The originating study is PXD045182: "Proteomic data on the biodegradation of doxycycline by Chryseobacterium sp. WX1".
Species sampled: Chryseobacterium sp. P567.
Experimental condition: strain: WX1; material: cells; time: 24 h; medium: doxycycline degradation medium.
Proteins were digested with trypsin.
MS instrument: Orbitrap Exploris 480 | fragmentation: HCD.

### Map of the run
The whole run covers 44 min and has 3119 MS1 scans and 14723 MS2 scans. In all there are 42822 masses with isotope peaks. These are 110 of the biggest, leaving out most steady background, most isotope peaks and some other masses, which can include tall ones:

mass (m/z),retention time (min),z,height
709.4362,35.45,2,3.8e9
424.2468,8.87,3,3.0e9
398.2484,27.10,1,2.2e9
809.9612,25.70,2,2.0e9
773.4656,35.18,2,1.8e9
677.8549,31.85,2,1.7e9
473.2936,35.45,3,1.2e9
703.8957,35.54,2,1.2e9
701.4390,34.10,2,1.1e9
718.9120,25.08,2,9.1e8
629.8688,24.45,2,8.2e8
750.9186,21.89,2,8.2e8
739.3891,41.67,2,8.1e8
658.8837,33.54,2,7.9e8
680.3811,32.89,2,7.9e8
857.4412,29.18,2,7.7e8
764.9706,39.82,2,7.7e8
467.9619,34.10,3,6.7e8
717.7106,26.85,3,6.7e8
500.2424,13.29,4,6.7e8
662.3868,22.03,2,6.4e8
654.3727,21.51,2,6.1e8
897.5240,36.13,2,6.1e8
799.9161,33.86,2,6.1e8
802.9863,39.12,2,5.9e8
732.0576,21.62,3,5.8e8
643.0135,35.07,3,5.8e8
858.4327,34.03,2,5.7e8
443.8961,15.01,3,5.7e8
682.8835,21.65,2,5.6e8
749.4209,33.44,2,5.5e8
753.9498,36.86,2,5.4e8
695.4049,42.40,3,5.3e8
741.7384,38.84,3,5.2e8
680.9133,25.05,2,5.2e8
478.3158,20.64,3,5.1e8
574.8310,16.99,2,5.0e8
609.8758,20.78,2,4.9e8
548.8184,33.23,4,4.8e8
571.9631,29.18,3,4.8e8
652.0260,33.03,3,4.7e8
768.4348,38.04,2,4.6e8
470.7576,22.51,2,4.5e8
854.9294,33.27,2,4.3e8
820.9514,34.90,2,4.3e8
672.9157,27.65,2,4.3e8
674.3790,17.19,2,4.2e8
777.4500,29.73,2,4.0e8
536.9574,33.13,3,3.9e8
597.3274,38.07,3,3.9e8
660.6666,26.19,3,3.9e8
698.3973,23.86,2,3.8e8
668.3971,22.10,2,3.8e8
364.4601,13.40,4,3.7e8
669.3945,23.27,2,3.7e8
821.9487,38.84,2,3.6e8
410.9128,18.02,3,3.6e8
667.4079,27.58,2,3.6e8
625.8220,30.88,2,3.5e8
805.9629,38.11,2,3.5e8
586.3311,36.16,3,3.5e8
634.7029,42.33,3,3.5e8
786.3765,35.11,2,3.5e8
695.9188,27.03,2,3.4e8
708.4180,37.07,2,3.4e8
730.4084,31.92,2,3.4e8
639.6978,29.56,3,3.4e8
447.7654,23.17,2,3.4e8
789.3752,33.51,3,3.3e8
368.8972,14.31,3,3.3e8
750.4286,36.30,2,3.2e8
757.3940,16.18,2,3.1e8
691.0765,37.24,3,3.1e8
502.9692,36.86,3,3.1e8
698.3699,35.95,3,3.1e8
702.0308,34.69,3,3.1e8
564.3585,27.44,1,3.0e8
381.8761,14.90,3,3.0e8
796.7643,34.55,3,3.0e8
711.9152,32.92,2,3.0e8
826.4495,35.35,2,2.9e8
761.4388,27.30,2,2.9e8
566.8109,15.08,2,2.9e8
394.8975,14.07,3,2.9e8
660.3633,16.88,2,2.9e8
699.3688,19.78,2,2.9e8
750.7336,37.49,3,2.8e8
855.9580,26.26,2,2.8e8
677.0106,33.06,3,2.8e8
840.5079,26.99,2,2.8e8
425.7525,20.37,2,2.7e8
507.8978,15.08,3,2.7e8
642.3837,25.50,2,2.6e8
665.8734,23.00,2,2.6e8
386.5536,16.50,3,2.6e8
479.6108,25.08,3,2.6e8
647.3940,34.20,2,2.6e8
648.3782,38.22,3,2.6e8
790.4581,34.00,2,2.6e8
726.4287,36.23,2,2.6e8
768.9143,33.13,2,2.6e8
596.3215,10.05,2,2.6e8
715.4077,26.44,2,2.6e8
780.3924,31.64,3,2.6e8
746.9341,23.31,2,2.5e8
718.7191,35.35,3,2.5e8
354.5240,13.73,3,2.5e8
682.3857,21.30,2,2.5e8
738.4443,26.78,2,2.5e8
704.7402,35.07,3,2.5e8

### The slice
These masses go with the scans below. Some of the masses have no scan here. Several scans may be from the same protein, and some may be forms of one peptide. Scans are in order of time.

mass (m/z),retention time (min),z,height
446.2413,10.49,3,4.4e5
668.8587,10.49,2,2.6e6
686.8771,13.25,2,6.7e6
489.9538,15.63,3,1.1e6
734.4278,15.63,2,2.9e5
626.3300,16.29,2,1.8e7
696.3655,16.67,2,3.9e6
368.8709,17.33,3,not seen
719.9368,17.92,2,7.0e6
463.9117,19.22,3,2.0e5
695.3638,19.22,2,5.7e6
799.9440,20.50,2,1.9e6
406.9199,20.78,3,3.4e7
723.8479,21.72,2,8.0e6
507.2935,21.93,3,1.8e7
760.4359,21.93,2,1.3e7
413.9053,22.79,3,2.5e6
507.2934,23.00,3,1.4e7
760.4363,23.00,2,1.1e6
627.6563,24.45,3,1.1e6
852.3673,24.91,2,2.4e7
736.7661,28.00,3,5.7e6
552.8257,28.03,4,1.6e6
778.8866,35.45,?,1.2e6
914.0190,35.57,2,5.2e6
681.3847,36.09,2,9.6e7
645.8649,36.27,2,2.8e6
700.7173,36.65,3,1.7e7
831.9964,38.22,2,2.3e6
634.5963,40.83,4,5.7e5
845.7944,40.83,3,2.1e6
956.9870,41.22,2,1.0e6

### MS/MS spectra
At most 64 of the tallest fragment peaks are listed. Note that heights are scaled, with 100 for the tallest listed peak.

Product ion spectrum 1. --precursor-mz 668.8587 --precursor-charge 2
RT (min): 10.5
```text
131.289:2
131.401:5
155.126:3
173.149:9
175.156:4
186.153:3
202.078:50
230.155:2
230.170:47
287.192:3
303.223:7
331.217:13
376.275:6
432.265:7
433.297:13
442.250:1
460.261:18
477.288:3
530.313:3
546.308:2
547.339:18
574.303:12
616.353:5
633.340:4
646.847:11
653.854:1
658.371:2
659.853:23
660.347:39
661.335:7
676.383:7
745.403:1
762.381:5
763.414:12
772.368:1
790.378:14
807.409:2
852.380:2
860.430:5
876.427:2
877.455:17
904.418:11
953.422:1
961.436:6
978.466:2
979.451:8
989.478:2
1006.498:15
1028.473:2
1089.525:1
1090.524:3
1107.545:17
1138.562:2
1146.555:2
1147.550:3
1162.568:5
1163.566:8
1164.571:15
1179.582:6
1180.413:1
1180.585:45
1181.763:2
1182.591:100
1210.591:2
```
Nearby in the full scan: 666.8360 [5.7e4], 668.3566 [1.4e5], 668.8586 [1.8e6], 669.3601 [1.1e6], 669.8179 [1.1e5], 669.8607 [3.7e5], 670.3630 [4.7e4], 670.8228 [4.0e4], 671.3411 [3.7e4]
Peak labels: 230.170 = tag ion | 303.223 = a1+ | 331.217 = b1+ | 376.275 = y1+ | 432.265 = a2+ | 433.297 = y2+ | 442.250 = b2-H2O+ | 460.261 = b2+ | 530.313 = y3-NH3+ | 546.308 = a3+ | 547.339 = y3+ | 574.303 = b3+ | 633.340 = a4+ | 658.371 = y4-H2O+ | 659.853 = prec-H2O++ | 660.347 = prec-NH3++ | 661.335 = b4+ | 676.383 = y4+ | 745.403 = y5-H2O+ | 762.381 = a5+ | 763.414 = y5+ | 772.368 = b5-H2O+ | 790.378 = b5+ | 860.430 = y6-NH3+ | 876.427 = a6+ | 877.455 = y6+ | 904.418 = b6+ | 961.436 = b7+ | 989.478 = y7-NH3+ | 1006.498 = y7+
Suggested sequence: [TMT6plex]-TENSENGK[TMT6plex] [firm, 99%]

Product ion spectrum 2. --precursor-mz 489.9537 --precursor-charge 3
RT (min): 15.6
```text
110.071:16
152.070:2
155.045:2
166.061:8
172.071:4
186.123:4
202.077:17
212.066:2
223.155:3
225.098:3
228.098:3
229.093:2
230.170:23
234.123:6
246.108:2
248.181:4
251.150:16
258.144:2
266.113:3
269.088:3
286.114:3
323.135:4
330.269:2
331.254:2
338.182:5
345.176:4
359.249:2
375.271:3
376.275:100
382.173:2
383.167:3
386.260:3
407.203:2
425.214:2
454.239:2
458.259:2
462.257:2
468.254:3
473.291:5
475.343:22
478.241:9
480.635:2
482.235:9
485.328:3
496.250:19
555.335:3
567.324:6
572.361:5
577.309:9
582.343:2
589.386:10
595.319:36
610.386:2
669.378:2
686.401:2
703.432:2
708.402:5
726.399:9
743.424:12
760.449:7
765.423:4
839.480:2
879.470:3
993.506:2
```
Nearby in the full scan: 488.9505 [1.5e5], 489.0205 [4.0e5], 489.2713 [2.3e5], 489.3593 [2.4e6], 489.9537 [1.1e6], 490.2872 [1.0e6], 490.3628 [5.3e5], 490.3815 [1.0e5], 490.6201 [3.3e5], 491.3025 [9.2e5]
Peak labels: 110.071 = immonium H | 172.071 = internal GN | 223.155 = a2+ | 225.098 = internal HS | 228.098 = internal SSA-H2O | 229.093 = internal NN | 230.170 = tag ion | 246.108 = internal SSA | 251.150 = b2+ | 258.144 = internal SAV | 286.114 = internal GNN | 338.182 = b3+ | 345.176 = internal SSAV | 359.249 = y1-NH3+ | 376.275 = y1+ | 383.167 = internal HSSA | 407.203 = b4-H2O+ | 425.214 = b4+ | 468.254 = a5+ | 475.343 = y2+ | 478.241 = b5-H2O+ | 496.250 = b5+ | 567.324 = a6+ | 572.361 = y3-NH3+ | 577.309 = b6-H2O+ | 589.386 = y3+ | 595.319 = b6+ | 686.401 = y4-NH3+ | 703.432 = y4+ | 708.402 = b7+ | 743.424 = y5-NH3+ | 760.449 = y5+ | 765.423 = b8+ | 879.470 = b9+ | 993.506 = b10+
Suggested sequence: IHSSAVIGNNVK[TMT6plex] [firm, 99%]

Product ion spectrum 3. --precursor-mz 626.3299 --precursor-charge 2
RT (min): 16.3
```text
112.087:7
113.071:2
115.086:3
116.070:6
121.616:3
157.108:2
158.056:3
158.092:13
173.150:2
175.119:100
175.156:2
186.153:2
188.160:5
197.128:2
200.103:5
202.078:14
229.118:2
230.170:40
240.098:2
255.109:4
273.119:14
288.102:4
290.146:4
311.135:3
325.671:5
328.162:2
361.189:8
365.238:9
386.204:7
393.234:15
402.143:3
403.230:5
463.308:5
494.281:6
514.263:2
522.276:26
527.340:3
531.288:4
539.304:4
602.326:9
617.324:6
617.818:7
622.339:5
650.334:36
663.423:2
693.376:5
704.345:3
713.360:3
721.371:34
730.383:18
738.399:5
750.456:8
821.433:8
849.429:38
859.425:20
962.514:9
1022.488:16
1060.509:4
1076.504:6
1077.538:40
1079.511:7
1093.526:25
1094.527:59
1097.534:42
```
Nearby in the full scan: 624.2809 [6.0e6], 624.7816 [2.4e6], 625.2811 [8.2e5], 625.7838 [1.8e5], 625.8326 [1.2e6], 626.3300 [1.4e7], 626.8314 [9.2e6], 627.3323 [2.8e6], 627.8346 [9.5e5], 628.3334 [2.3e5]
Peak labels: 112.087 = immonium R-NH3 | 157.108 = y1-H2O+ | 158.092 = y1-NH3+ | 175.119 = y1+ | 200.103 = internal QA | 229.118 = internal LD | 230.170 = tag ion | 273.119 = y2-NH3+ | 290.146 = y2+ | 328.162 = internal QAQ | 365.238 = a1+ | 386.204 = y3-NH3+ | 393.234 = b1+ | 403.230 = y3+ | 494.281 = a2+ | 514.263 = y4-NH3+ | 522.276 = b2+ | 531.288 = y4+ | 602.326 = y5+ | 617.324 = prec-H2O++ | 617.818 = prec-NH3++ | 622.339 = a3+ | 650.334 = b3+ | 693.376 = a4+ | 704.345 = b4-NH3+ | 713.360 = y6-NH3+ | 721.371 = b4+ | 730.383 = y6+ | 821.433 = a5+ | 849.429 = b5+ | 859.425 = y7+ | 962.514 = b6+ | 1060.509 = b7-NH3+ | 1077.538 = b7+
Suggested sequence: [TMT6plex]-YEQAQLDR [firm, 99%]

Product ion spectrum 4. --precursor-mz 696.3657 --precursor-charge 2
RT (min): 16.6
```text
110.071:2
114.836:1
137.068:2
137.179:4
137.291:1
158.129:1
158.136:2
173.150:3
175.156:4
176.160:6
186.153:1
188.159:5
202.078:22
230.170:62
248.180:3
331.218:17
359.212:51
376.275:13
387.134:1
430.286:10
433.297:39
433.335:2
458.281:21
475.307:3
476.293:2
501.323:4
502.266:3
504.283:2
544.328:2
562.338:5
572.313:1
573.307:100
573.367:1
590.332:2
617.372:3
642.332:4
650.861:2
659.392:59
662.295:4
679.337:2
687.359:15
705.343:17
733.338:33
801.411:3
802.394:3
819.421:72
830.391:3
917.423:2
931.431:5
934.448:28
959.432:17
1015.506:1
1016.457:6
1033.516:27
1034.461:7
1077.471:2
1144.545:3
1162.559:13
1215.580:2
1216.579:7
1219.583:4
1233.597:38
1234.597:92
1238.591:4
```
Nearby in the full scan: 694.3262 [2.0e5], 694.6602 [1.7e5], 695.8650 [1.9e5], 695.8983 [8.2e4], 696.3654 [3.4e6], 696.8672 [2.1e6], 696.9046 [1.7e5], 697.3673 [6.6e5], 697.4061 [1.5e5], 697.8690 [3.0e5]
Peak labels: 230.170 = tag ion | 331.218 = a1+ | 359.212 = b1+ | 376.275 = y1+ | 387.134 = internal C[Carbamidomethyl]PE | 430.286 = a2+ | 433.297 = y2+ | 458.281 = b2+ | 544.328 = y3-H2O+ | 562.338 = y3+ | 573.307 = b3+ | 659.392 = y4+ | 687.359 = prec-H2O++ | 705.343 = a4+ | 733.338 = b4+ | 801.411 = y5-H2O+ | 802.394 = y5-NH3+ | 819.421 = y5+ | 830.391 = b5+ | 917.423 = y6-NH3+ | 934.448 = y6+ | 959.432 = b6+ | 1015.506 = y7-H2O+ | 1016.457 = b7+ | 1033.516 = y7+
Suggested sequence: [TMT6plex]-EVDC[Carbamidomethyl]PEGK[TMT6plex] [firm, 99%]

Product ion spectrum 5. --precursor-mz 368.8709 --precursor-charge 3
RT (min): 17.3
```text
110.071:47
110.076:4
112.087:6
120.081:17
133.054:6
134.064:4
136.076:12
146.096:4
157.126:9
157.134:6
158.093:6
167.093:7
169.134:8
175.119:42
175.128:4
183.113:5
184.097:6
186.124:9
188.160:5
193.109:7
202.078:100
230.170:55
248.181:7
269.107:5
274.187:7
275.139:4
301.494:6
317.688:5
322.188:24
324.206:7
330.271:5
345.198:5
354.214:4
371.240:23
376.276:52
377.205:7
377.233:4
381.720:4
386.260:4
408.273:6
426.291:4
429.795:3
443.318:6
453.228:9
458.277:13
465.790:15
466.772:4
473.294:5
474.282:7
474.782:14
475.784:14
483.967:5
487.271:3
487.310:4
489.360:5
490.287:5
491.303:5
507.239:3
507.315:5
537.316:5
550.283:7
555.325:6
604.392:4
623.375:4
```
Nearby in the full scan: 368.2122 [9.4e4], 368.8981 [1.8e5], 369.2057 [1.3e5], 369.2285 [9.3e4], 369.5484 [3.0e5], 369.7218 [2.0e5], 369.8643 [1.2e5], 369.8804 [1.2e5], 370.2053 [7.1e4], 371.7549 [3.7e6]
Peak labels: 110.071 = immonium H | 112.087 = immonium R-NH3 | 157.134 = a2+ | 158.093 = y1-NH3+ | 175.119 = y1+ | 186.124 = y3++ | 274.187 = y2+ | 317.688 = y6-H2O++ | 322.188 = b3+ | 354.214 = y3-NH3+ | 371.240 = y3+ | 453.228 = b4+ | 458.277 = y4+ | 537.316 = y5-H2O+ | 550.283 = b5+ | 555.325 = y5+
Suggested sequence: ALHMPPSPVR [firm, 99%]

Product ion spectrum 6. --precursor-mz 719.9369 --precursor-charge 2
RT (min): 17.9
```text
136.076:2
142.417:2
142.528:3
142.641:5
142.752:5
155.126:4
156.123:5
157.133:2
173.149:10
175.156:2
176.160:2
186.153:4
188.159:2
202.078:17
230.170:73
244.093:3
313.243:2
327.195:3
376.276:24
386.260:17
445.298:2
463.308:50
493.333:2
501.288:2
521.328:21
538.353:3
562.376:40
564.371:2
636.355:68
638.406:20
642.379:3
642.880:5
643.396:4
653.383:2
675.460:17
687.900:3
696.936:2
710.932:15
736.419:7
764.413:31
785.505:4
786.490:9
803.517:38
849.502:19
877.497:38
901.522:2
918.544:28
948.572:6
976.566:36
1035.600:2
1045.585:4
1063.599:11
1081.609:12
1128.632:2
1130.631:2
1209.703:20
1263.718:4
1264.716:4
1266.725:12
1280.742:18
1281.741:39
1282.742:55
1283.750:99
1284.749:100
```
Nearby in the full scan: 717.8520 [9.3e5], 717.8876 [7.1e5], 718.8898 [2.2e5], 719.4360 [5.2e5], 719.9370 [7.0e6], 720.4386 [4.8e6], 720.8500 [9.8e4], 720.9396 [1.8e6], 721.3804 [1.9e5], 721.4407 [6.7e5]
Peak labels: 136.076 = immonium Y | 230.170 = tag ion | 244.093 = internal DQ | 376.276 = y1+ | 445.298 = y2-H2O+ | 463.308 = y2+ | 493.333 = a2+ | 521.328 = b2+ | 562.376 = y3+ | 636.355 = b3+ | 638.406 = y7++ | 675.460 = y4+ | 710.932 = prec-H2O++ | 736.419 = a4+ | 764.413 = b4+ | 785.505 = y5-H2O+ | 786.490 = y5-NH3+ | 803.517 = y5+ | 849.502 = a5+ | 877.497 = b5+ | 901.522 = y6-NH3+ | 918.544 = y6+ | 948.572 = a6+ | 976.566 = b6+ | 1035.600 = a7+ | 1045.585 = b7-H2O+ | 1063.599 = b7+
Suggested sequence: YK[TMT6plex]DQIVSK[TMT6plex] [firm, 99%]

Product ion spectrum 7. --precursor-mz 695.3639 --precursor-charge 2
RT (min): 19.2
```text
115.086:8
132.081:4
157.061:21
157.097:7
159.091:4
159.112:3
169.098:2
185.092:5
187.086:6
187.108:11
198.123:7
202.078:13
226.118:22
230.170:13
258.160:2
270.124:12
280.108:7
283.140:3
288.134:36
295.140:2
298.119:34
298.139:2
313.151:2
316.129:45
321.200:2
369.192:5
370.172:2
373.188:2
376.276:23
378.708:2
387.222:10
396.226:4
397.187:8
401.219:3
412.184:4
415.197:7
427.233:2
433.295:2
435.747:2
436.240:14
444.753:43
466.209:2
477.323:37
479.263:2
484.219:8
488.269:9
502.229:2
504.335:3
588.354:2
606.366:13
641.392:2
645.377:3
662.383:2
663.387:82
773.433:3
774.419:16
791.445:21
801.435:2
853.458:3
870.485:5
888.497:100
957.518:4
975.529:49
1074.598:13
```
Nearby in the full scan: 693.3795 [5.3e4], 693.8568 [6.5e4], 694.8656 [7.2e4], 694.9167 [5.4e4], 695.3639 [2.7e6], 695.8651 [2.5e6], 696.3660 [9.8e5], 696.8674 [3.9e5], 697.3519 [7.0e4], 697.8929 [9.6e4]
Peak labels: 157.097 = internal SP-CO | 159.091 = immonium W | 159.112 = internal VS-CO | 169.098 = internal VS-H2O | 185.092 = internal SP | 187.108 = internal VS | 198.123 = internal PQ-CO | 226.118 = internal PQ | 230.170 = tag ion | 283.140 = internal PQG | 288.134 = a2+ | 295.140 = internal SPQ-H2O | 298.119 = b2-H2O+ | 313.151 = internal SPQ | 316.129 = b2+ | 370.172 = internal SPQG | 373.188 = internal WVS | 376.276 = y1+ | 387.222 = y5-H2O++ | 396.226 = y5++ | 397.187 = b3-H2O+ | 412.184 = internal PQGE | 415.197 = b3+ | 435.747 = y6-H2O++ | 436.240 = y6-NH3++ | 444.753 = y6++ | 477.323 = y2+ | 479.263 = y7-H2O++ | 484.219 = b4-H2O+ | 488.269 = y7++ | 502.229 = b4+ | 588.354 = y3-H2O+ | 606.366 = y3+ | 645.377 = y4-H2O+ | 663.387 = y4+ | 773.433 = y5-H2O+ | 774.419 = y5-NH3+ | 791.445 = y5+ | 870.485 = y6-H2O+ | 888.497 = y6+ | 957.518 = y7-H2O+ | 975.529 = y7+ | 1074.598 = y8+
Suggested sequence: EWVSPQGETK[TMT6plex] [firm, 99%]

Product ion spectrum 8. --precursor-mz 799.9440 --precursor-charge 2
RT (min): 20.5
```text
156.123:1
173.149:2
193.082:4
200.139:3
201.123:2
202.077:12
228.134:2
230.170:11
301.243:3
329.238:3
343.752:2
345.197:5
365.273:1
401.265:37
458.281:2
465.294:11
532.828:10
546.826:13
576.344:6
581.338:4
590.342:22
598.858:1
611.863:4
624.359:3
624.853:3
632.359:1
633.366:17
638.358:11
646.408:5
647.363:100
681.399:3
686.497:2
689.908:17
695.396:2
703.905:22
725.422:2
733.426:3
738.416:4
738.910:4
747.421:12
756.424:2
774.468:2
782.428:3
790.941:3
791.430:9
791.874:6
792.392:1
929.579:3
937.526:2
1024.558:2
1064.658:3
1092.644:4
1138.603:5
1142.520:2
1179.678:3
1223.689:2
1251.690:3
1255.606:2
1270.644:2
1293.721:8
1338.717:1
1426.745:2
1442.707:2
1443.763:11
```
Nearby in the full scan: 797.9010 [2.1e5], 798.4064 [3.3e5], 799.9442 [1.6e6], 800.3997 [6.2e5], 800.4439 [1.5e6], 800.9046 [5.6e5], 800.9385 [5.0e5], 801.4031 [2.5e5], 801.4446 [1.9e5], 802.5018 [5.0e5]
Peak labels: 193.082 = y2+ | 200.139 = internal NI-CO | 201.123 = internal IS | 228.134 = internal NI | 230.170 = tag ion | 301.243 = a1+ | 329.238 = b1+ | 546.826 = b5++ | 581.338 = b6-H2O++ | 590.342 = b6++ | 638.358 = b7-H2O++ | 647.363 = b7++ | 686.497 = b2+ | 695.396 = b8-NH3++ | 703.905 = b8++ | 738.416 = b9-H2O++ | 738.910 = b9-NH3++ | 747.421 = b9++ | 790.941 = prec-H2O++ | 791.430 = prec-NH3++ | 929.579 = b4+ | 1092.644 = b5+ | 1179.678 = b6+ | 1270.644 = y9+ | 1293.721 = b7+
Suggested sequence: [TMT6plex]-VK[TMT6plex]DQYSNISS [firm, 99%]

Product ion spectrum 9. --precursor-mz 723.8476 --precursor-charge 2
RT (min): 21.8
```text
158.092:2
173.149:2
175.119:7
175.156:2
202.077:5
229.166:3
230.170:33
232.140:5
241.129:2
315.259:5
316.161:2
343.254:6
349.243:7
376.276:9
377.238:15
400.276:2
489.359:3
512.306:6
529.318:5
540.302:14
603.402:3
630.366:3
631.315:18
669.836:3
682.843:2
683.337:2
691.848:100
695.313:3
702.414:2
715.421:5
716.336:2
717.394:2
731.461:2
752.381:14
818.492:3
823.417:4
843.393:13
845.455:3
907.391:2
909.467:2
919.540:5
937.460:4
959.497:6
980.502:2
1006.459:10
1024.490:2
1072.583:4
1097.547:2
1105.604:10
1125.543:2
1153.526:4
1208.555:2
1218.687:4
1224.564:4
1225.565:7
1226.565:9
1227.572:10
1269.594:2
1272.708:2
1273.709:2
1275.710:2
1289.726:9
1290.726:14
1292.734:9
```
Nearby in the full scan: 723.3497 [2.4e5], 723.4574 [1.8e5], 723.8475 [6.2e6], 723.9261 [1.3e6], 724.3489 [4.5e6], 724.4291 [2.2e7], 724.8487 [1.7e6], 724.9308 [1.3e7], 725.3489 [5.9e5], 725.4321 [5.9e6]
Peak labels: 158.092 = y1-NH3+ | 175.119 = y1+ | 230.170 = tag ion | 349.243 = a1+ | 377.238 = b1+ | 512.306 = a2+ | 540.302 = b2+ | 631.315 = y6-CH4SO+ | 691.848 = prec-CH4SO++ | 695.313 = y6+ | 752.381 = b4+ | 823.417 = b5+ | 843.393 = y8-CH4SO+ | 907.391 = y8+ | 909.467 = a6+ | 937.460 = b6+ | 1006.459 = y9-CH4SO+ | 1024.490 = b7+ | 1097.547 = a8+ | 1125.543 = b8+
Suggested sequence: [TMT6plex]-FYPDANSTM[Oxidation]R [firm, 99%]
Looks chimeric with: [TMT6plex]-IGETSQNIK[TMT6plex], 2+, precursor 724.43. Ions: 376.276 = y1+ | 400.276 = b2+ | 489.359 = y2+ | 529.318 = b3+ | 603.402 = y3+ | 630.366 = b4+ | 717.394 = b5+ | 731.461 = y4+ | 818.492 = y5+ | 845.455 = b6+ | 919.540 = y6+ | 959.497 = b7+ | 1072.583 = b8+ | 1105.604 = y8+

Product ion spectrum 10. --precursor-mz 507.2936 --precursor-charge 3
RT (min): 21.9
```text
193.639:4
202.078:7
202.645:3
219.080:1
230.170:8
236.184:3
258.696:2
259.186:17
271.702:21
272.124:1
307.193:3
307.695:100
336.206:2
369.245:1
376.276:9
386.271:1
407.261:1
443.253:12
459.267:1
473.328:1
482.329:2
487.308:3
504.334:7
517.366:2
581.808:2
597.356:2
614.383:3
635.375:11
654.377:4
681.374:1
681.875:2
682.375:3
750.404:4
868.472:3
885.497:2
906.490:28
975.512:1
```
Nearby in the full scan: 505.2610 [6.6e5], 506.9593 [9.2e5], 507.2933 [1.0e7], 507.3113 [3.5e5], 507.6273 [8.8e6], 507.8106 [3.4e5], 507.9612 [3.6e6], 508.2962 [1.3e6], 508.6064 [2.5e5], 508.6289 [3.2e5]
Peak labels: 193.639 = b1++ | 230.170 = tag ion | 272.124 = internal N[Deamidated]GV | 307.695 = b3++ | 336.206 = b4++ | 376.276 = y1+ | 386.271 = b1+ | 443.253 = b6++ | 482.329 = b2-NH3+ | 487.308 = y2-NH3+ | 504.334 = y2+ | 597.356 = b3-NH3+ | 614.383 = b3+ | 635.375 = y3+ | 654.377 = b4-NH3+ | 750.404 = y4+ | 868.472 = b6-NH3+ | 885.497 = b6+ | 906.490 = y6+
Suggested sequence: [TMT6plex]-RLN[Deamidated]GVDMQK[TMT6plex] [firm, 99%]

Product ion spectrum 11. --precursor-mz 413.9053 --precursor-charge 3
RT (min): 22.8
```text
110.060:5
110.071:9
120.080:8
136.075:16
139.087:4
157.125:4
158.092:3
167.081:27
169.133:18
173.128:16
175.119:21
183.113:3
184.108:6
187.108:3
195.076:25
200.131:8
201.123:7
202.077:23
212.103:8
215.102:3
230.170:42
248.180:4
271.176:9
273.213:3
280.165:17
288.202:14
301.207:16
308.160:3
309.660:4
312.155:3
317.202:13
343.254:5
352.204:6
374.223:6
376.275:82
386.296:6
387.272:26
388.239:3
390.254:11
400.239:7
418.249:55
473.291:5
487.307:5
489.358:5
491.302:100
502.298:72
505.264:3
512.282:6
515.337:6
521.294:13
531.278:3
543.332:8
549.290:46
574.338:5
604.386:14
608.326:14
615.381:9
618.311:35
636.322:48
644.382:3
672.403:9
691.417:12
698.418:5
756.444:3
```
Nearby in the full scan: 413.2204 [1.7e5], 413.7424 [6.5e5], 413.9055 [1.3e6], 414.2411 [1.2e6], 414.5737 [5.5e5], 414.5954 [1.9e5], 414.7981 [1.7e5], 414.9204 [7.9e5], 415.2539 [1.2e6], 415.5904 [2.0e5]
Peak labels: 173.128 = internal SL-CO | 183.113 = internal SL-H2O | 201.123 = internal SL | 230.170 = tag ion | 317.202 = b1+ | 376.275 = y1+ | 390.254 = a2+ | 400.239 = b2-H2O+ | 418.249 = b2+ | 473.291 = y2-H2O+ | 491.302 = y2+ | 521.294 = a3+ | 531.278 = b3-H2O+ | 549.290 = b3+ | 604.386 = y3+ | 608.326 = a4+ | 618.311 = b4-H2O+ | 636.322 = b4+ | 691.417 = y4+
Suggested sequence: [TMT6plex]-STMSLDK[TMT6plex] [good, 95%]

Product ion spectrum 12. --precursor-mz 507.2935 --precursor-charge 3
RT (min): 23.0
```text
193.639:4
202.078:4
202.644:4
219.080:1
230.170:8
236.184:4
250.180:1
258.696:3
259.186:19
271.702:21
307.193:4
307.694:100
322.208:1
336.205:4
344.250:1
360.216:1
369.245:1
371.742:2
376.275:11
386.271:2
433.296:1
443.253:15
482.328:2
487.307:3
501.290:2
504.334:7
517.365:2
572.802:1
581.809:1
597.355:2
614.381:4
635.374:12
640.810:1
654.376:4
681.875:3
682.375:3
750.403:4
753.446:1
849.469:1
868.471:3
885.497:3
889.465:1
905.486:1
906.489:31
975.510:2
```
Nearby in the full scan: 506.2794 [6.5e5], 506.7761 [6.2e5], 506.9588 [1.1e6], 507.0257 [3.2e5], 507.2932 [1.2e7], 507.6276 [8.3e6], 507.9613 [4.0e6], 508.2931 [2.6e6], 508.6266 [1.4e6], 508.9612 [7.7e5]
The same precursor as scan 10. Shared peaks include scan 10's b4++, b6+, b6++, y1+, y2+, y3+, y4+ and y6+.
Peak labels: 193.639 = b1++ | 230.170 = tag ion | 250.180 = b2++ | 307.694 = b3++ | 336.205 = b4++ | 376.275 = y1+ | 386.271 = b1+ | 443.253 = b6++ | 482.328 = b2-NH3+ | 487.307 = y2-NH3+ | 501.290 = prec-H2O+++ | 504.334 = y2+ | 572.802 = b8++ | 597.355 = b3-NH3+ | 614.381 = b3+ | 635.374 = y3+ | 654.376 = b4-NH3+ | 750.403 = y4+ | 753.446 = b5-NH3+ | 849.469 = y5+ | 868.471 = b6-NH3+ | 885.497 = b6+ | 889.465 = y6-NH3+ | 906.489 = y6+
Suggested sequence: [TMT6plex]-RLN[Deamidated]GVDMQK[TMT6plex] [firm, 99%]

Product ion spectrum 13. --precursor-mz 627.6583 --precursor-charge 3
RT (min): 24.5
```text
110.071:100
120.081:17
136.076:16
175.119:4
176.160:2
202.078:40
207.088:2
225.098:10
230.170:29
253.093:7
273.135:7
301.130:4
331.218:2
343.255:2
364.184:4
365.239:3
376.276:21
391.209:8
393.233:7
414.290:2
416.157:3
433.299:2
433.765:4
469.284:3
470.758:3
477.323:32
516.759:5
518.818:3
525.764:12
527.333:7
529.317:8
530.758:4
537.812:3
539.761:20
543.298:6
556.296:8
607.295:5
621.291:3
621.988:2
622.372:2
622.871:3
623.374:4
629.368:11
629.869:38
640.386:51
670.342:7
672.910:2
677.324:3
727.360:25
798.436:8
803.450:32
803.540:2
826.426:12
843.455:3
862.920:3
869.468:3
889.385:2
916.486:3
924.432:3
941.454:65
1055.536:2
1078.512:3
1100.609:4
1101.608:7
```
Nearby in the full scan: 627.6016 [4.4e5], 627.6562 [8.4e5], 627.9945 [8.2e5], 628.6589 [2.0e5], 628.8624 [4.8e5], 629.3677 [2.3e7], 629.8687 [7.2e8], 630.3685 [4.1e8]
Peak labels: 110.071 = immonium H | 136.076 = immonium Y | 225.098 = internal DH-CO | 230.170 = tag ion | 253.093 = internal DH | 273.135 = internal HY-CO | 301.130 = internal HY | 365.239 = a1+ | 376.276 = y1+ | 393.233 = b1+ | 416.157 = internal DHY | 470.758 = y5++ | 477.323 = y2+ | 530.758 = b7-H2O++ | 539.761 = b7++ | 556.296 = b2+ | 621.291 = b8++ | 621.988 = prec-NH3+++ | 622.372 = y3-H2O+ | 640.386 = y3+ | 670.342 = b3+ | 727.360 = b4+ | 798.436 = a5+ | 803.450 = y4+ | 826.426 = b5+ | 924.432 = b6-NH3+ | 941.454 = b6+ | 1055.536 = y6+ | 1078.512 = b7+
Suggested sequence: [TMT6plex]-YYNGVDHYYTK[TMT6plex] [firm, 99%]

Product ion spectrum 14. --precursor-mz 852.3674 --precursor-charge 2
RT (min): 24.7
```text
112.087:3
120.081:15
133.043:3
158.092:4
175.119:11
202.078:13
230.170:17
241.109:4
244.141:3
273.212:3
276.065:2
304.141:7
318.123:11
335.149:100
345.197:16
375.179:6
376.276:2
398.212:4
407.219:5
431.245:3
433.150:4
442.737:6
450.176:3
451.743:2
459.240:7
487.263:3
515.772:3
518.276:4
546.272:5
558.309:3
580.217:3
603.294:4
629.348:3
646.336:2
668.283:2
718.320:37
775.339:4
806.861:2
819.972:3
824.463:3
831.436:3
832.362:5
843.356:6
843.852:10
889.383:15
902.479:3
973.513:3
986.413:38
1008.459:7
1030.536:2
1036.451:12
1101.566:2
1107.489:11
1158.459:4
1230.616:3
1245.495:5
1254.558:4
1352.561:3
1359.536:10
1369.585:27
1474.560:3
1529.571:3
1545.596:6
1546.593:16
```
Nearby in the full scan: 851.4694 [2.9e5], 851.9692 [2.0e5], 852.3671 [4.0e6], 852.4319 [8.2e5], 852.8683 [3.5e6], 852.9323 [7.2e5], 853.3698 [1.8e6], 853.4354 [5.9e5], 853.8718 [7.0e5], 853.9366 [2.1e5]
Peak labels: 112.087 = immonium R-NH3 | 120.081 = immonium F | 133.043 = immonium C(cam) | 158.092 = y1-NH3+ | 175.119 = y1+ | 230.170 = tag ion | 276.065 = internal DC[Carbamidomethyl] | 318.123 = y2-NH3+ | 335.149 = y2+ | 345.197 = b1+ | 431.245 = a2+ | 433.150 = y3-NH3+ | 450.176 = y3+ | 459.240 = b2+ | 518.276 = a3+ | 546.272 = b3+ | 580.217 = y4-NH3+ | 603.294 = b4+ | 668.283 = y5+ | 718.320 = b5+ | 775.339 = b6+ | 832.362 = b7+ | 843.356 = prec-H2O++ | 843.852 = prec-NH3++ | 889.383 = b8+ | 986.413 = y9+ | 1008.459 = a9+ | 1036.451 = b9+ | 1107.489 = b10+ | 1158.459 = y11+ | 1245.495 = y12+ | 1254.558 = b11+ | 1352.561 = b12-NH3+ | 1359.536 = y13+ | 1369.585 = b12+
Suggested sequence: [TMT6plex]-DNSGN[Deamidated]GGGFAFDC[Carbamidomethyl]R [firm, 99%]

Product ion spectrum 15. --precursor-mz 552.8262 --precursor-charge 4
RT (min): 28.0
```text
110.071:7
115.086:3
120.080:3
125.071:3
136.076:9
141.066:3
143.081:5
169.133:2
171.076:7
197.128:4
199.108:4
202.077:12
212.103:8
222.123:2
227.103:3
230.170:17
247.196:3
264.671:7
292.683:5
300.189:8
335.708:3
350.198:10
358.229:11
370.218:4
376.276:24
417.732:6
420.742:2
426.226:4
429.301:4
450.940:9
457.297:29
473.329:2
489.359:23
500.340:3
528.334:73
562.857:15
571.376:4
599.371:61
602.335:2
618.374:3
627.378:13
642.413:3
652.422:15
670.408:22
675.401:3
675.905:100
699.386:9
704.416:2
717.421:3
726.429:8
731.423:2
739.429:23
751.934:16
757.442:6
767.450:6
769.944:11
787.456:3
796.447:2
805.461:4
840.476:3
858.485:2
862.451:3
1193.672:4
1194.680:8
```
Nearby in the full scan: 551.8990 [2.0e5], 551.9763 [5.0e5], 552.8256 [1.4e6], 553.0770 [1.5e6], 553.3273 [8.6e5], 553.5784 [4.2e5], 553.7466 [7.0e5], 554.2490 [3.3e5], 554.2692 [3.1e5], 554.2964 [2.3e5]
Peak labels: 115.086 = internal AA-CO | 136.076 = immonium Y | 143.081 = internal AA | 199.108 = internal TP | 227.103 = internal PE | 230.170 = tag ion | 358.229 = b2+ | 376.276 = y1+ | 429.301 = a3+ | 450.940 = y7+++ | 457.297 = b3+ | 489.359 = y2+ | 500.340 = a4+ | 528.334 = b4+ | 562.857 = y5++ | 571.376 = a5+ | 599.371 = b5+ | 602.335 = internal EK[TMT6plex]D | 618.374 = y6-H2O++ | 627.378 = y6++ | 642.413 = a6+ | 652.422 = y3+ | 670.408 = b6+ | 675.905 = y7++ | 699.386 = internal PEK[TMT6plex]D | 717.421 = y8-H2O++ | 726.429 = y8++ | 739.429 = b7-H2O+ | 757.442 = b7+ | 767.450 = y4+ | 769.944 = y9++ | 805.461 = y10++ | 840.476 = b8-H2O+ | 858.485 = b8+ | 862.451 = internal PEK[TMT6plex]DY
Suggested sequence: [TMT6plex]-GAVAAASTPEK[TMT6plex]DYLK[TMT6plex] [firm, 99%]

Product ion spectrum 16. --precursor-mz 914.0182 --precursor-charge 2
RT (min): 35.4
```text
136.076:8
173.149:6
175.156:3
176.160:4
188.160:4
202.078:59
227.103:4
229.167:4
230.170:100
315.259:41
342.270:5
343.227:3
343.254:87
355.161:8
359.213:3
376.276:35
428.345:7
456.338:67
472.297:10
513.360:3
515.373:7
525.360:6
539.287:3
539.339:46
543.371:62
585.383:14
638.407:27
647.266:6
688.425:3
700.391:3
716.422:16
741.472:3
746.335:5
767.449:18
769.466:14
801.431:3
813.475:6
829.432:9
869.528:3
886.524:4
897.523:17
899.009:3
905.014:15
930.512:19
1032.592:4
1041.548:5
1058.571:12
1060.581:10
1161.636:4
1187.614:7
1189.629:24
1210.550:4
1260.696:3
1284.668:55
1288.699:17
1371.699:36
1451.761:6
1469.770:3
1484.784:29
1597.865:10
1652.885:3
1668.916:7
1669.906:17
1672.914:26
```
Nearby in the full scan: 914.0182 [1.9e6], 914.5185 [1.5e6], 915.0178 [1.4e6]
Peak labels: 136.076 = immonium Y | 227.103 = internal PE | 230.170 = tag ion | 315.259 = a1+ | 343.254 = b1+ | 355.161 = internal PEQ | 376.276 = y1+ | 428.345 = a2+ | 456.338 = b2+ | 515.373 = a3+ | 525.360 = b3-H2O+ | 539.339 = y2+ | 543.371 = b3+ | 638.407 = y3+ | 647.266 = internal PEQYE | 741.472 = a5+ | 746.335 = internal PEQYEV | 767.449 = y4+ | 769.466 = b5+ | 869.528 = a6+ | 897.523 = b6+ | 905.014 = prec-H2O++ | 930.512 = y5+ | 1032.592 = a7+ | 1041.548 = y6-NH3+ | 1058.571 = y6+ | 1060.581 = b7+ | 1161.636 = a8+ | 1187.614 = y7+ | 1189.629 = b8+ | 1260.696 = a9+ | 1284.668 = y8+ | 1288.699 = b9+ | 1371.699 = y9+ | 1451.761 = b10+ | 1484.784 = y10+
Suggested sequence: [TMT6plex]-ILSPEQYEVYK[TMT6plex] [firm, 99%]

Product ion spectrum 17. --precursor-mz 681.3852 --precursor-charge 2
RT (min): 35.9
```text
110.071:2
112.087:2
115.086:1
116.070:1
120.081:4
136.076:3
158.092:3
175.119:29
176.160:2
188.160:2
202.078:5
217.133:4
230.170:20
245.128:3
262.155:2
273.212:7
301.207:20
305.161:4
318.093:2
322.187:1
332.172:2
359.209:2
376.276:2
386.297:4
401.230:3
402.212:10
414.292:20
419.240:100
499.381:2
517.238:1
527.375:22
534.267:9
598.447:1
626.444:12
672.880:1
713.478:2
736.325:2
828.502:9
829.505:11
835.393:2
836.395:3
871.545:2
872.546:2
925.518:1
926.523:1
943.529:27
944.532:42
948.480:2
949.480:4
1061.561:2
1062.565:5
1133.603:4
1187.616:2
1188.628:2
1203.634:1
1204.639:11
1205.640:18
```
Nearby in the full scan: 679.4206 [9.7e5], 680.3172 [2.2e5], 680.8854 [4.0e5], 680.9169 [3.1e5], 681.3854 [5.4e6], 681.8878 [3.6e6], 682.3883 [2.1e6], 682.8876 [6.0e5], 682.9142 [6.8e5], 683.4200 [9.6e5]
Peak labels: 112.087 = immonium R-NH3 | 120.081 = immonium F | 158.092 = y1-NH3+ | 175.119 = y1+ | 217.133 = internal PF-CO | 230.170 = tag ion | 245.128 = internal PF | 273.212 = a1+ | 301.207 = b1+ | 305.161 = y2-NH3+ | 318.093 = internal SDD | 322.187 = y2+ | 386.297 = a2+ | 401.230 = y3-H2O+ | 402.212 = y3-NH3+ | 414.292 = b2+ | 419.240 = y3+ | 499.381 = a3+ | 517.238 = y4-NH3+ | 527.375 = b3+ | 534.267 = y4+ | 598.447 = a4+ | 626.444 = b4+ | 713.478 = b5+ | 736.325 = y6+ | 828.502 = b6+ | 835.393 = y7+ | 925.518 = b7-H2O+ | 943.529 = b7+ | 948.480 = y8+ | 1061.561 = y9+
Suggested sequence: [TMT6plex]-ALLVSDDPFR [firm, 99%]

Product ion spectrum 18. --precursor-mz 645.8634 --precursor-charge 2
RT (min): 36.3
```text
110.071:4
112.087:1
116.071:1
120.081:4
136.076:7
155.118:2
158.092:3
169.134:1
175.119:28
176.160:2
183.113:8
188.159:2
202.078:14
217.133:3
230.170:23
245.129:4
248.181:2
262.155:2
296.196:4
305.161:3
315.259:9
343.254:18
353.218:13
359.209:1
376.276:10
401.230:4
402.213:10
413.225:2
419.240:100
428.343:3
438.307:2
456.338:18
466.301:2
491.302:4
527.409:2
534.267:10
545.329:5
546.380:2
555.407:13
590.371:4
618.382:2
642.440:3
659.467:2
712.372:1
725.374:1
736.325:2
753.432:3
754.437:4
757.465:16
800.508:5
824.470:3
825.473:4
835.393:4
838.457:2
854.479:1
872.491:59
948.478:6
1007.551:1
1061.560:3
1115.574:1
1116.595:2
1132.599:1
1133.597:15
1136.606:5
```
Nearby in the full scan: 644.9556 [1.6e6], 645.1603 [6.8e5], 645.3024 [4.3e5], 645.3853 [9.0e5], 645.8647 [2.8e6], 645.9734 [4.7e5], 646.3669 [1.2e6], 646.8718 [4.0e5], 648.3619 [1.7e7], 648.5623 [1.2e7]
Against scan 17, the neutral mass is about 71.04 Da lighter. Shared peaks include scan 17's y1+, y3+, y4+, y6+, y7+ and y8+. Shifted by that mass: that scan's b2+ to 343.254 (b1+ here), b3+ to 456.338 (b2+ here), b4+ to 555.407 (b3+ here), b5+ to 642.440 (b4+ here), b6+ to 757.465 (b5+ here).
Peak labels: 112.087 = immonium R-NH3 | 120.081 = immonium F | 158.092 = y1-NH3+ | 175.119 = y1+ | 217.133 = internal PF-CO | 230.170 = tag ion | 245.129 = internal PF | 305.161 = y2-NH3+ | 315.259 = a1+ | 343.254 = b1+ | 401.230 = y3-H2O+ | 402.213 = y3-NH3+ | 419.240 = y3+ | 428.343 = a2+ | 456.338 = b2+ | 527.409 = a3+ | 534.267 = y4+ | 555.407 = b3+ | 642.440 = b4+ | 736.325 = y6+ | 757.465 = b5+ | 835.393 = y7+ | 854.479 = b6-H2O+ | 872.491 = b6+ | 948.478 = y8+
Suggested sequence: [TMT6plex]-LLVSDDPFR [firm, 99%]

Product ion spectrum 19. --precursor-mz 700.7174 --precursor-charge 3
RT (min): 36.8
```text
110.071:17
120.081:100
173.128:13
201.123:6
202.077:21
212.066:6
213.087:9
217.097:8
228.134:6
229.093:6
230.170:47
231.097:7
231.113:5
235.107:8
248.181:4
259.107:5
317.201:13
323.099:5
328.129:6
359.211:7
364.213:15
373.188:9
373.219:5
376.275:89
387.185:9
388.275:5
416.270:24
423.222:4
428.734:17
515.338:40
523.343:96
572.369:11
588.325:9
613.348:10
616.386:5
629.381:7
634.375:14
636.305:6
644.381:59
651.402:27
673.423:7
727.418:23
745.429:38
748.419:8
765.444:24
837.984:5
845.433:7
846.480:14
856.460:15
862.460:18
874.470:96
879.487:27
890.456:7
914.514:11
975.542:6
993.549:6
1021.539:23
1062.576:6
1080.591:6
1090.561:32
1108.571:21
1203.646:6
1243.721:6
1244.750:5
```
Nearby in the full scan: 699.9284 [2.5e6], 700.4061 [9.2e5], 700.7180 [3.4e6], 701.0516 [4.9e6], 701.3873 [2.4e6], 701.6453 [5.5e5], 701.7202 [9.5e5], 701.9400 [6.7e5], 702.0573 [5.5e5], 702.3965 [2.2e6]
Peak labels: 120.081 = immonium F | 173.128 = internal SL-CO | 201.123 = internal SL | 213.087 = internal ET-H2O | 217.097 = internal FS-H2O | 228.134 = internal LN | 229.093 = internal NN | 230.170 = tag ion | 231.097 = internal ET | 235.107 = internal FS | 317.201 = b1+ | 376.275 = y1+ | 388.275 = a2+ | 416.270 = b2+ | 515.338 = b3+ | 523.343 = y2+ | 616.386 = a4+ | 634.375 = y3-NH3+ | 644.381 = b4+ | 651.402 = y3+ | 727.418 = b5-H2O+ | 745.429 = b5+ | 748.419 = y4-NH3+ | 765.444 = y4+ | 846.480 = a6+ | 856.460 = b6-H2O+ | 862.460 = y5-NH3+ | 874.470 = b6+ | 879.487 = y5+ | 975.542 = y6-NH3+ | 993.549 = a7+ | 1021.539 = b7+ | 1062.576 = y7-NH3+ | 1090.561 = b8-H2O+ | 1108.571 = b8+ | 1203.646 = b9-H2O+
Suggested sequence: [TMT6plex]-SVVETEFSLNNQFK[TMT6plex] [firm, 99%]

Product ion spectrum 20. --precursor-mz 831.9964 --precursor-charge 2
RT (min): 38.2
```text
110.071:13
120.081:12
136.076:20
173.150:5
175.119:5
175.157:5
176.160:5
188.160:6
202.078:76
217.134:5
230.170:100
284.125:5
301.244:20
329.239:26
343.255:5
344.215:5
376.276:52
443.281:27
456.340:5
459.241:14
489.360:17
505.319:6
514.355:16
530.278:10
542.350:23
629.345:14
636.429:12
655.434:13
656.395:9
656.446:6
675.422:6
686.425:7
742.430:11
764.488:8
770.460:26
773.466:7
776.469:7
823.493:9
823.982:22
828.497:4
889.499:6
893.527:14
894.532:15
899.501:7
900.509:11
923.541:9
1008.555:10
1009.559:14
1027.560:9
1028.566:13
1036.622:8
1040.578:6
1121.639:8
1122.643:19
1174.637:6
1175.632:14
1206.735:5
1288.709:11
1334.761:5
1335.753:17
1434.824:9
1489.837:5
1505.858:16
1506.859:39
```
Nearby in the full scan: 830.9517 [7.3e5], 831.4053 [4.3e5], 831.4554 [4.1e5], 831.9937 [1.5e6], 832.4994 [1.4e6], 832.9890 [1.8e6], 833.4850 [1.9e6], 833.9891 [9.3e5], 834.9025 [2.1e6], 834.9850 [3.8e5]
Peak labels: 120.081 = immonium F | 230.170 = tag ion | 301.244 = a1+ | 329.239 = b1+ | 376.276 = y1+ | 443.281 = b2+ | 489.360 = y2+ | 514.355 = a3+ | 542.350 = b3+ | 636.429 = y3+ | 655.434 = b4+ | 764.488 = y4+ | 770.460 = b5+ | 893.527 = y5+ | 894.532 = y5+ 13C | 899.501 = b6+ | 1008.555 = y6+ | 1009.559 = b7-H2O+ | 1027.560 = b7+ | 1121.639 = y7+ | 1174.637 = b8+ | 1334.761 = y9+
Suggested sequence: [TMT6plex]-VNVIDEQFLK[TMT6plex] [firm, 99%]
Looks chimeric with: [TMT6plex]-NDAVLFTGLEK[TMT6plex], 2+, precursor 832.99. Ions: 459.241 = b2+ | 505.319 = y2+ | 530.278 = b3+ | 629.345 = b4+ | 675.422 = y4+ | 742.430 = b5+ | 776.469 = y5+ | 889.499 = b6+ | 923.541 = y6+ | 1036.622 = y7+ | 1206.735 = y9+

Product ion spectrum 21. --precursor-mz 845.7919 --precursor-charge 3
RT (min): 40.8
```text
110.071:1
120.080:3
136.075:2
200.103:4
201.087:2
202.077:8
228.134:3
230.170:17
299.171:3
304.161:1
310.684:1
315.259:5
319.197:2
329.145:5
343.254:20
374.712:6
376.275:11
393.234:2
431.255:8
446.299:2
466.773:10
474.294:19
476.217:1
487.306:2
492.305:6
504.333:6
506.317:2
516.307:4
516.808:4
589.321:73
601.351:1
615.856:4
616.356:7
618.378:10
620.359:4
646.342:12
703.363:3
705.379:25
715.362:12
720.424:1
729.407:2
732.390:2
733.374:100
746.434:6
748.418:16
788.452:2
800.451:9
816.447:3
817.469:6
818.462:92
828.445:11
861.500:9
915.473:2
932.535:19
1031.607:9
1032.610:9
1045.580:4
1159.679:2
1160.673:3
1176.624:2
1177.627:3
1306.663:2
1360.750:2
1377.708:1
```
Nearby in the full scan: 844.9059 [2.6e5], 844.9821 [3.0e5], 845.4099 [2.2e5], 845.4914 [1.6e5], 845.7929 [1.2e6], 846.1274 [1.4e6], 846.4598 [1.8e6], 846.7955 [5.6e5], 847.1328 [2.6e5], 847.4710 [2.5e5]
Peak labels: 136.075 = immonium Y | 230.170 = tag ion | 376.275 = y1+ | 393.234 = b1+ | 487.306 = y2-NH3+ | 504.333 = y2+ | 506.317 = b2+ | 601.351 = y3-NH3+ | 618.378 = y3+ | 620.359 = b3+ | 720.424 = a4+ | 729.407 = y4-NH3+ | 746.434 = y4+ | 748.418 = b4+ | 800.451 = y5-NH3+ | 817.469 = y5+ | 861.500 = b5+ | 915.473 = y6-NH3+ | 932.535 = b6+ | 1031.607 = b7+ | 1032.610 = b7+ 13C | 1045.580 = y7+ | 1176.624 = y8+ | 1177.627 = y8+ 13C
Suggested sequence: [TMT6plex]-YLNQLAVQAEMIDAQNQK[TMT6plex] [firm, 99%]

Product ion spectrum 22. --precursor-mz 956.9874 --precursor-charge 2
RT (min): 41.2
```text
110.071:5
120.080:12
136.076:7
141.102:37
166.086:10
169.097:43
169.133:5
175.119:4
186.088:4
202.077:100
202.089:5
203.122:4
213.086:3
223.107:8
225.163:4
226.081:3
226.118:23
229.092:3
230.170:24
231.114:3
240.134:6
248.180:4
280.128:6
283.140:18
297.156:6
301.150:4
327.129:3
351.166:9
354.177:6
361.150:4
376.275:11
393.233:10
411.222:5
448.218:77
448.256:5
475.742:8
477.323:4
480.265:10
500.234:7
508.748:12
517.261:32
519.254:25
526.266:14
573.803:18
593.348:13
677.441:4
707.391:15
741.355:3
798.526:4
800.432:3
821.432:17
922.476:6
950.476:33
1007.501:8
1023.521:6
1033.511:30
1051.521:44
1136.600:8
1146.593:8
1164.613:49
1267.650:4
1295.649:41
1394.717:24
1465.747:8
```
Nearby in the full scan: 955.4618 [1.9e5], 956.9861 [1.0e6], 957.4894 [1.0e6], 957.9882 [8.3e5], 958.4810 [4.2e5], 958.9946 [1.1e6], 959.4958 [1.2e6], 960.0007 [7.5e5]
Peak labels: 120.080 = immonium F | 136.076 = immonium Y | 141.102 = internal AP-CO | 166.086 = y1+ | 169.097 = internal AP | 186.088 = internal AGG | 203.122 = internal MV-CO | 223.107 = y2+ | 226.118 = internal PAG | 229.092 = internal NN | 230.170 = tag ion | 231.114 = internal MV | 240.134 = internal APA | 280.128 = y3+ | 283.140 = internal PAGG | 297.156 = internal APAG | 351.166 = y4+ | 393.233 = b1+ | 448.218 = y5+ | 480.265 = b2+ | 519.254 = y6+ | 593.348 = b3+ | 707.391 = b4+ | 821.432 = b5+ | 922.476 = a6+ | 950.476 = b6+ | 1033.511 = b7-H2O+ | 1051.521 = b7+ | 1146.593 = b8-H2O+ | 1164.613 = b8+ | 1267.650 = a9+ | 1295.649 = b9+ | 1394.717 = b10+ | 1465.747 = b11+
Suggested sequence: [TMT6plex]-YSLNNETIMVAPAGGF [firm, 99%]

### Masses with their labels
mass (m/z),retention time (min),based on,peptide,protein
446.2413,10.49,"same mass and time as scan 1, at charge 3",[TMT6plex]-TENSENGK[TMT6plex],Dipeptidyl-peptidase (A0A411DRR5)
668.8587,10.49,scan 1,[TMT6plex]-TENSENGK[TMT6plex],Dipeptidyl-peptidase (A0A411DRR5)
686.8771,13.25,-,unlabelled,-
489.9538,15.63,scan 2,IHSSAVIGNNVK[TMT6plex],UDP-3-O-(3-hydroxymyristoyl)glucosamine N-acyltransferase (A0A411DJK5)
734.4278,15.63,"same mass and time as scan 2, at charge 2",IHSSAVIGNNVK[TMT6plex],UDP-3-O-(3-hydroxymyristoyl)glucosamine N-acyltransferase (A0A411DJK5)
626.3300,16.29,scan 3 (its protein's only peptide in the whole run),[TMT6plex]-YEQAQLDR,Lipoprotein (A0A411DK64) (rests on one peptide)
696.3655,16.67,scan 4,[TMT6plex]-EVDC[Carbamidomethyl]PEGK[TMT6plex],UDP-3-O-(3-hydroxymyristoyl)glucosamine N-acyltransferase (A0A411DJK5)
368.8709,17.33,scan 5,ALHMPPSPVR,Pyridoxal phosphate-dependent aminotransferase (A0AAD0YW12)
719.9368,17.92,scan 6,YK[TMT6plex]DQIVSK[TMT6plex],YtxH domain-containing protein (A0A411DTI9)
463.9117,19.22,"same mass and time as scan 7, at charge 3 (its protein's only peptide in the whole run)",EWVSPQGETK[TMT6plex],DUF3127 domain-containing protein (A0AAD0YTX8) (rests on one peptide)
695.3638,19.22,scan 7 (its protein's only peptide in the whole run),EWVSPQGETK[TMT6plex],DUF3127 domain-containing protein (A0AAD0YTX8) (rests on one peptide)
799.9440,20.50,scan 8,[TMT6plex]-VK[TMT6plex]DQYSNISS,YtxH domain-containing protein (A0A411DTI9)
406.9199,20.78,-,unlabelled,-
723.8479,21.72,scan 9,[TMT6plex]-FYPDANSTM[Oxidation]R,Dipeptidyl-peptidase (A0A411DRR5)
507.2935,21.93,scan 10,[TMT6plex]-RLN[Deamidated]GVDMQK[TMT6plex],Dipeptidyl-peptidase (A0A411DRR5)
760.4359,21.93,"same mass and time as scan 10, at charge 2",[TMT6plex]-RLN[Deamidated]GVDMQK[TMT6plex],Dipeptidyl-peptidase (A0A411DRR5)
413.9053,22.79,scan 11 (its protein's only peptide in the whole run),[TMT6plex]-STMSLDK[TMT6plex],rfbD (rests on one peptide)
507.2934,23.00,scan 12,[TMT6plex]-RLN[Deamidated]GVDMQK[TMT6plex],Dipeptidyl-peptidase (A0A411DRR5)
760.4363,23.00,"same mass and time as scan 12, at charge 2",[TMT6plex]-RLN[Deamidated]GVDMQK[TMT6plex],Dipeptidyl-peptidase (A0A411DRR5)
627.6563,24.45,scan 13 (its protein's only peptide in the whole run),[TMT6plex]-YYNGVDHYYTK[TMT6plex],MACPF domain-containing protein (A0A411DHT5) (rests on one peptide)
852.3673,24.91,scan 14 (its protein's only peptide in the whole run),[TMT6plex]-DNSGN[Deamidated]GGGFAFDC[Carbamidomethyl]R,ATP-binding protein (A0A411DRD4) (rests on one peptide)
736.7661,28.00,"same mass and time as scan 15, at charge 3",[TMT6plex]-GAVAAASTPEK[TMT6plex]DYLK[TMT6plex],Dipeptidyl-peptidase (A0A411DRR5)
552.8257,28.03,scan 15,[TMT6plex]-GAVAAASTPEK[TMT6plex]DYLK[TMT6plex],Dipeptidyl-peptidase (A0A411DRR5)
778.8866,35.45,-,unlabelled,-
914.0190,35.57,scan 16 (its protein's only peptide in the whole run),[TMT6plex]-ILSPEQYEVYK[TMT6plex],Uncharacterized protein (A0A411DM05) (rests on one peptide)
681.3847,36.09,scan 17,[TMT6plex]-ALLVSDDPFR,UDP-3-O-(3-hydroxymyristoyl)glucosamine N-acyltransferase (A0A411DJK5)
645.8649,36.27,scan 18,[TMT6plex]-LLVSDDPFR,UDP-3-O-(3-hydroxymyristoyl)glucosamine N-acyltransferase (A0A411DJK5)
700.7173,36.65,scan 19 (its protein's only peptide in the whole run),[TMT6plex]-SVVETEFSLNNQFK[TMT6plex],a variant or close relative of DNA repair protein RecN (A0AAD0Z149) (rests on one peptide)
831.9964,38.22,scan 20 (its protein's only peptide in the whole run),[TMT6plex]-VNVIDEQFLK[TMT6plex],Cholesterol oxidase (A0A411DPR6) (rests on one peptide)
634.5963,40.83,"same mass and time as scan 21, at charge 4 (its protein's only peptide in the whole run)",[TMT6plex]-YLNQLAVQAEMIDAQNQK[TMT6plex],TolC family protein (A0A411DLX9) (rests on one peptide)
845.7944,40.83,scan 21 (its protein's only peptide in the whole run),[TMT6plex]-YLNQLAVQAEMIDAQNQK[TMT6plex],TolC family protein (A0A411DLX9) (rests on one peptide)
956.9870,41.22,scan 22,[TMT6plex]-YSLNNETIMVAPAGGF,Pyridoxal phosphate-dependent aminotransferase (A0AAD0YW12)

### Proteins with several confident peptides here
- Scans 1, 9, 10, 12 and 15: 4 peptides of Dipeptidyl-peptidase (EU348_18435, A0A411DRR5, Chryseobacterium indologenes). These scans cover residues 31-39, 88-102, 160-167 and 554-563 of its 734 residues.
- Scans 2, 4, 17 and 18: 4 peptides of UDP-3-O-(3-hydroxymyristoyl)glucosamine N-acyltransferase (EU348_04935, A0A411DJK5, Chryseobacterium indologenes). These scans cover residues 67-84 and 114-125 of its 300 residues.
- Scans 5 and 22: 2 peptides of Pyridoxal phosphate-dependent aminotransferase (EG352_11195, A0AAD0YW12, Chryseobacterium indologenes). These scans cover residues 8-17 and 344-359 of its 401 residues.
- Scans 6 and 8: 2 peptides of YtxH domain-containing protein (EU348_22025, A0A411DTI9, Chryseobacterium indologenes). These scans cover residues 63-72 and 92-99 of its 116 residues.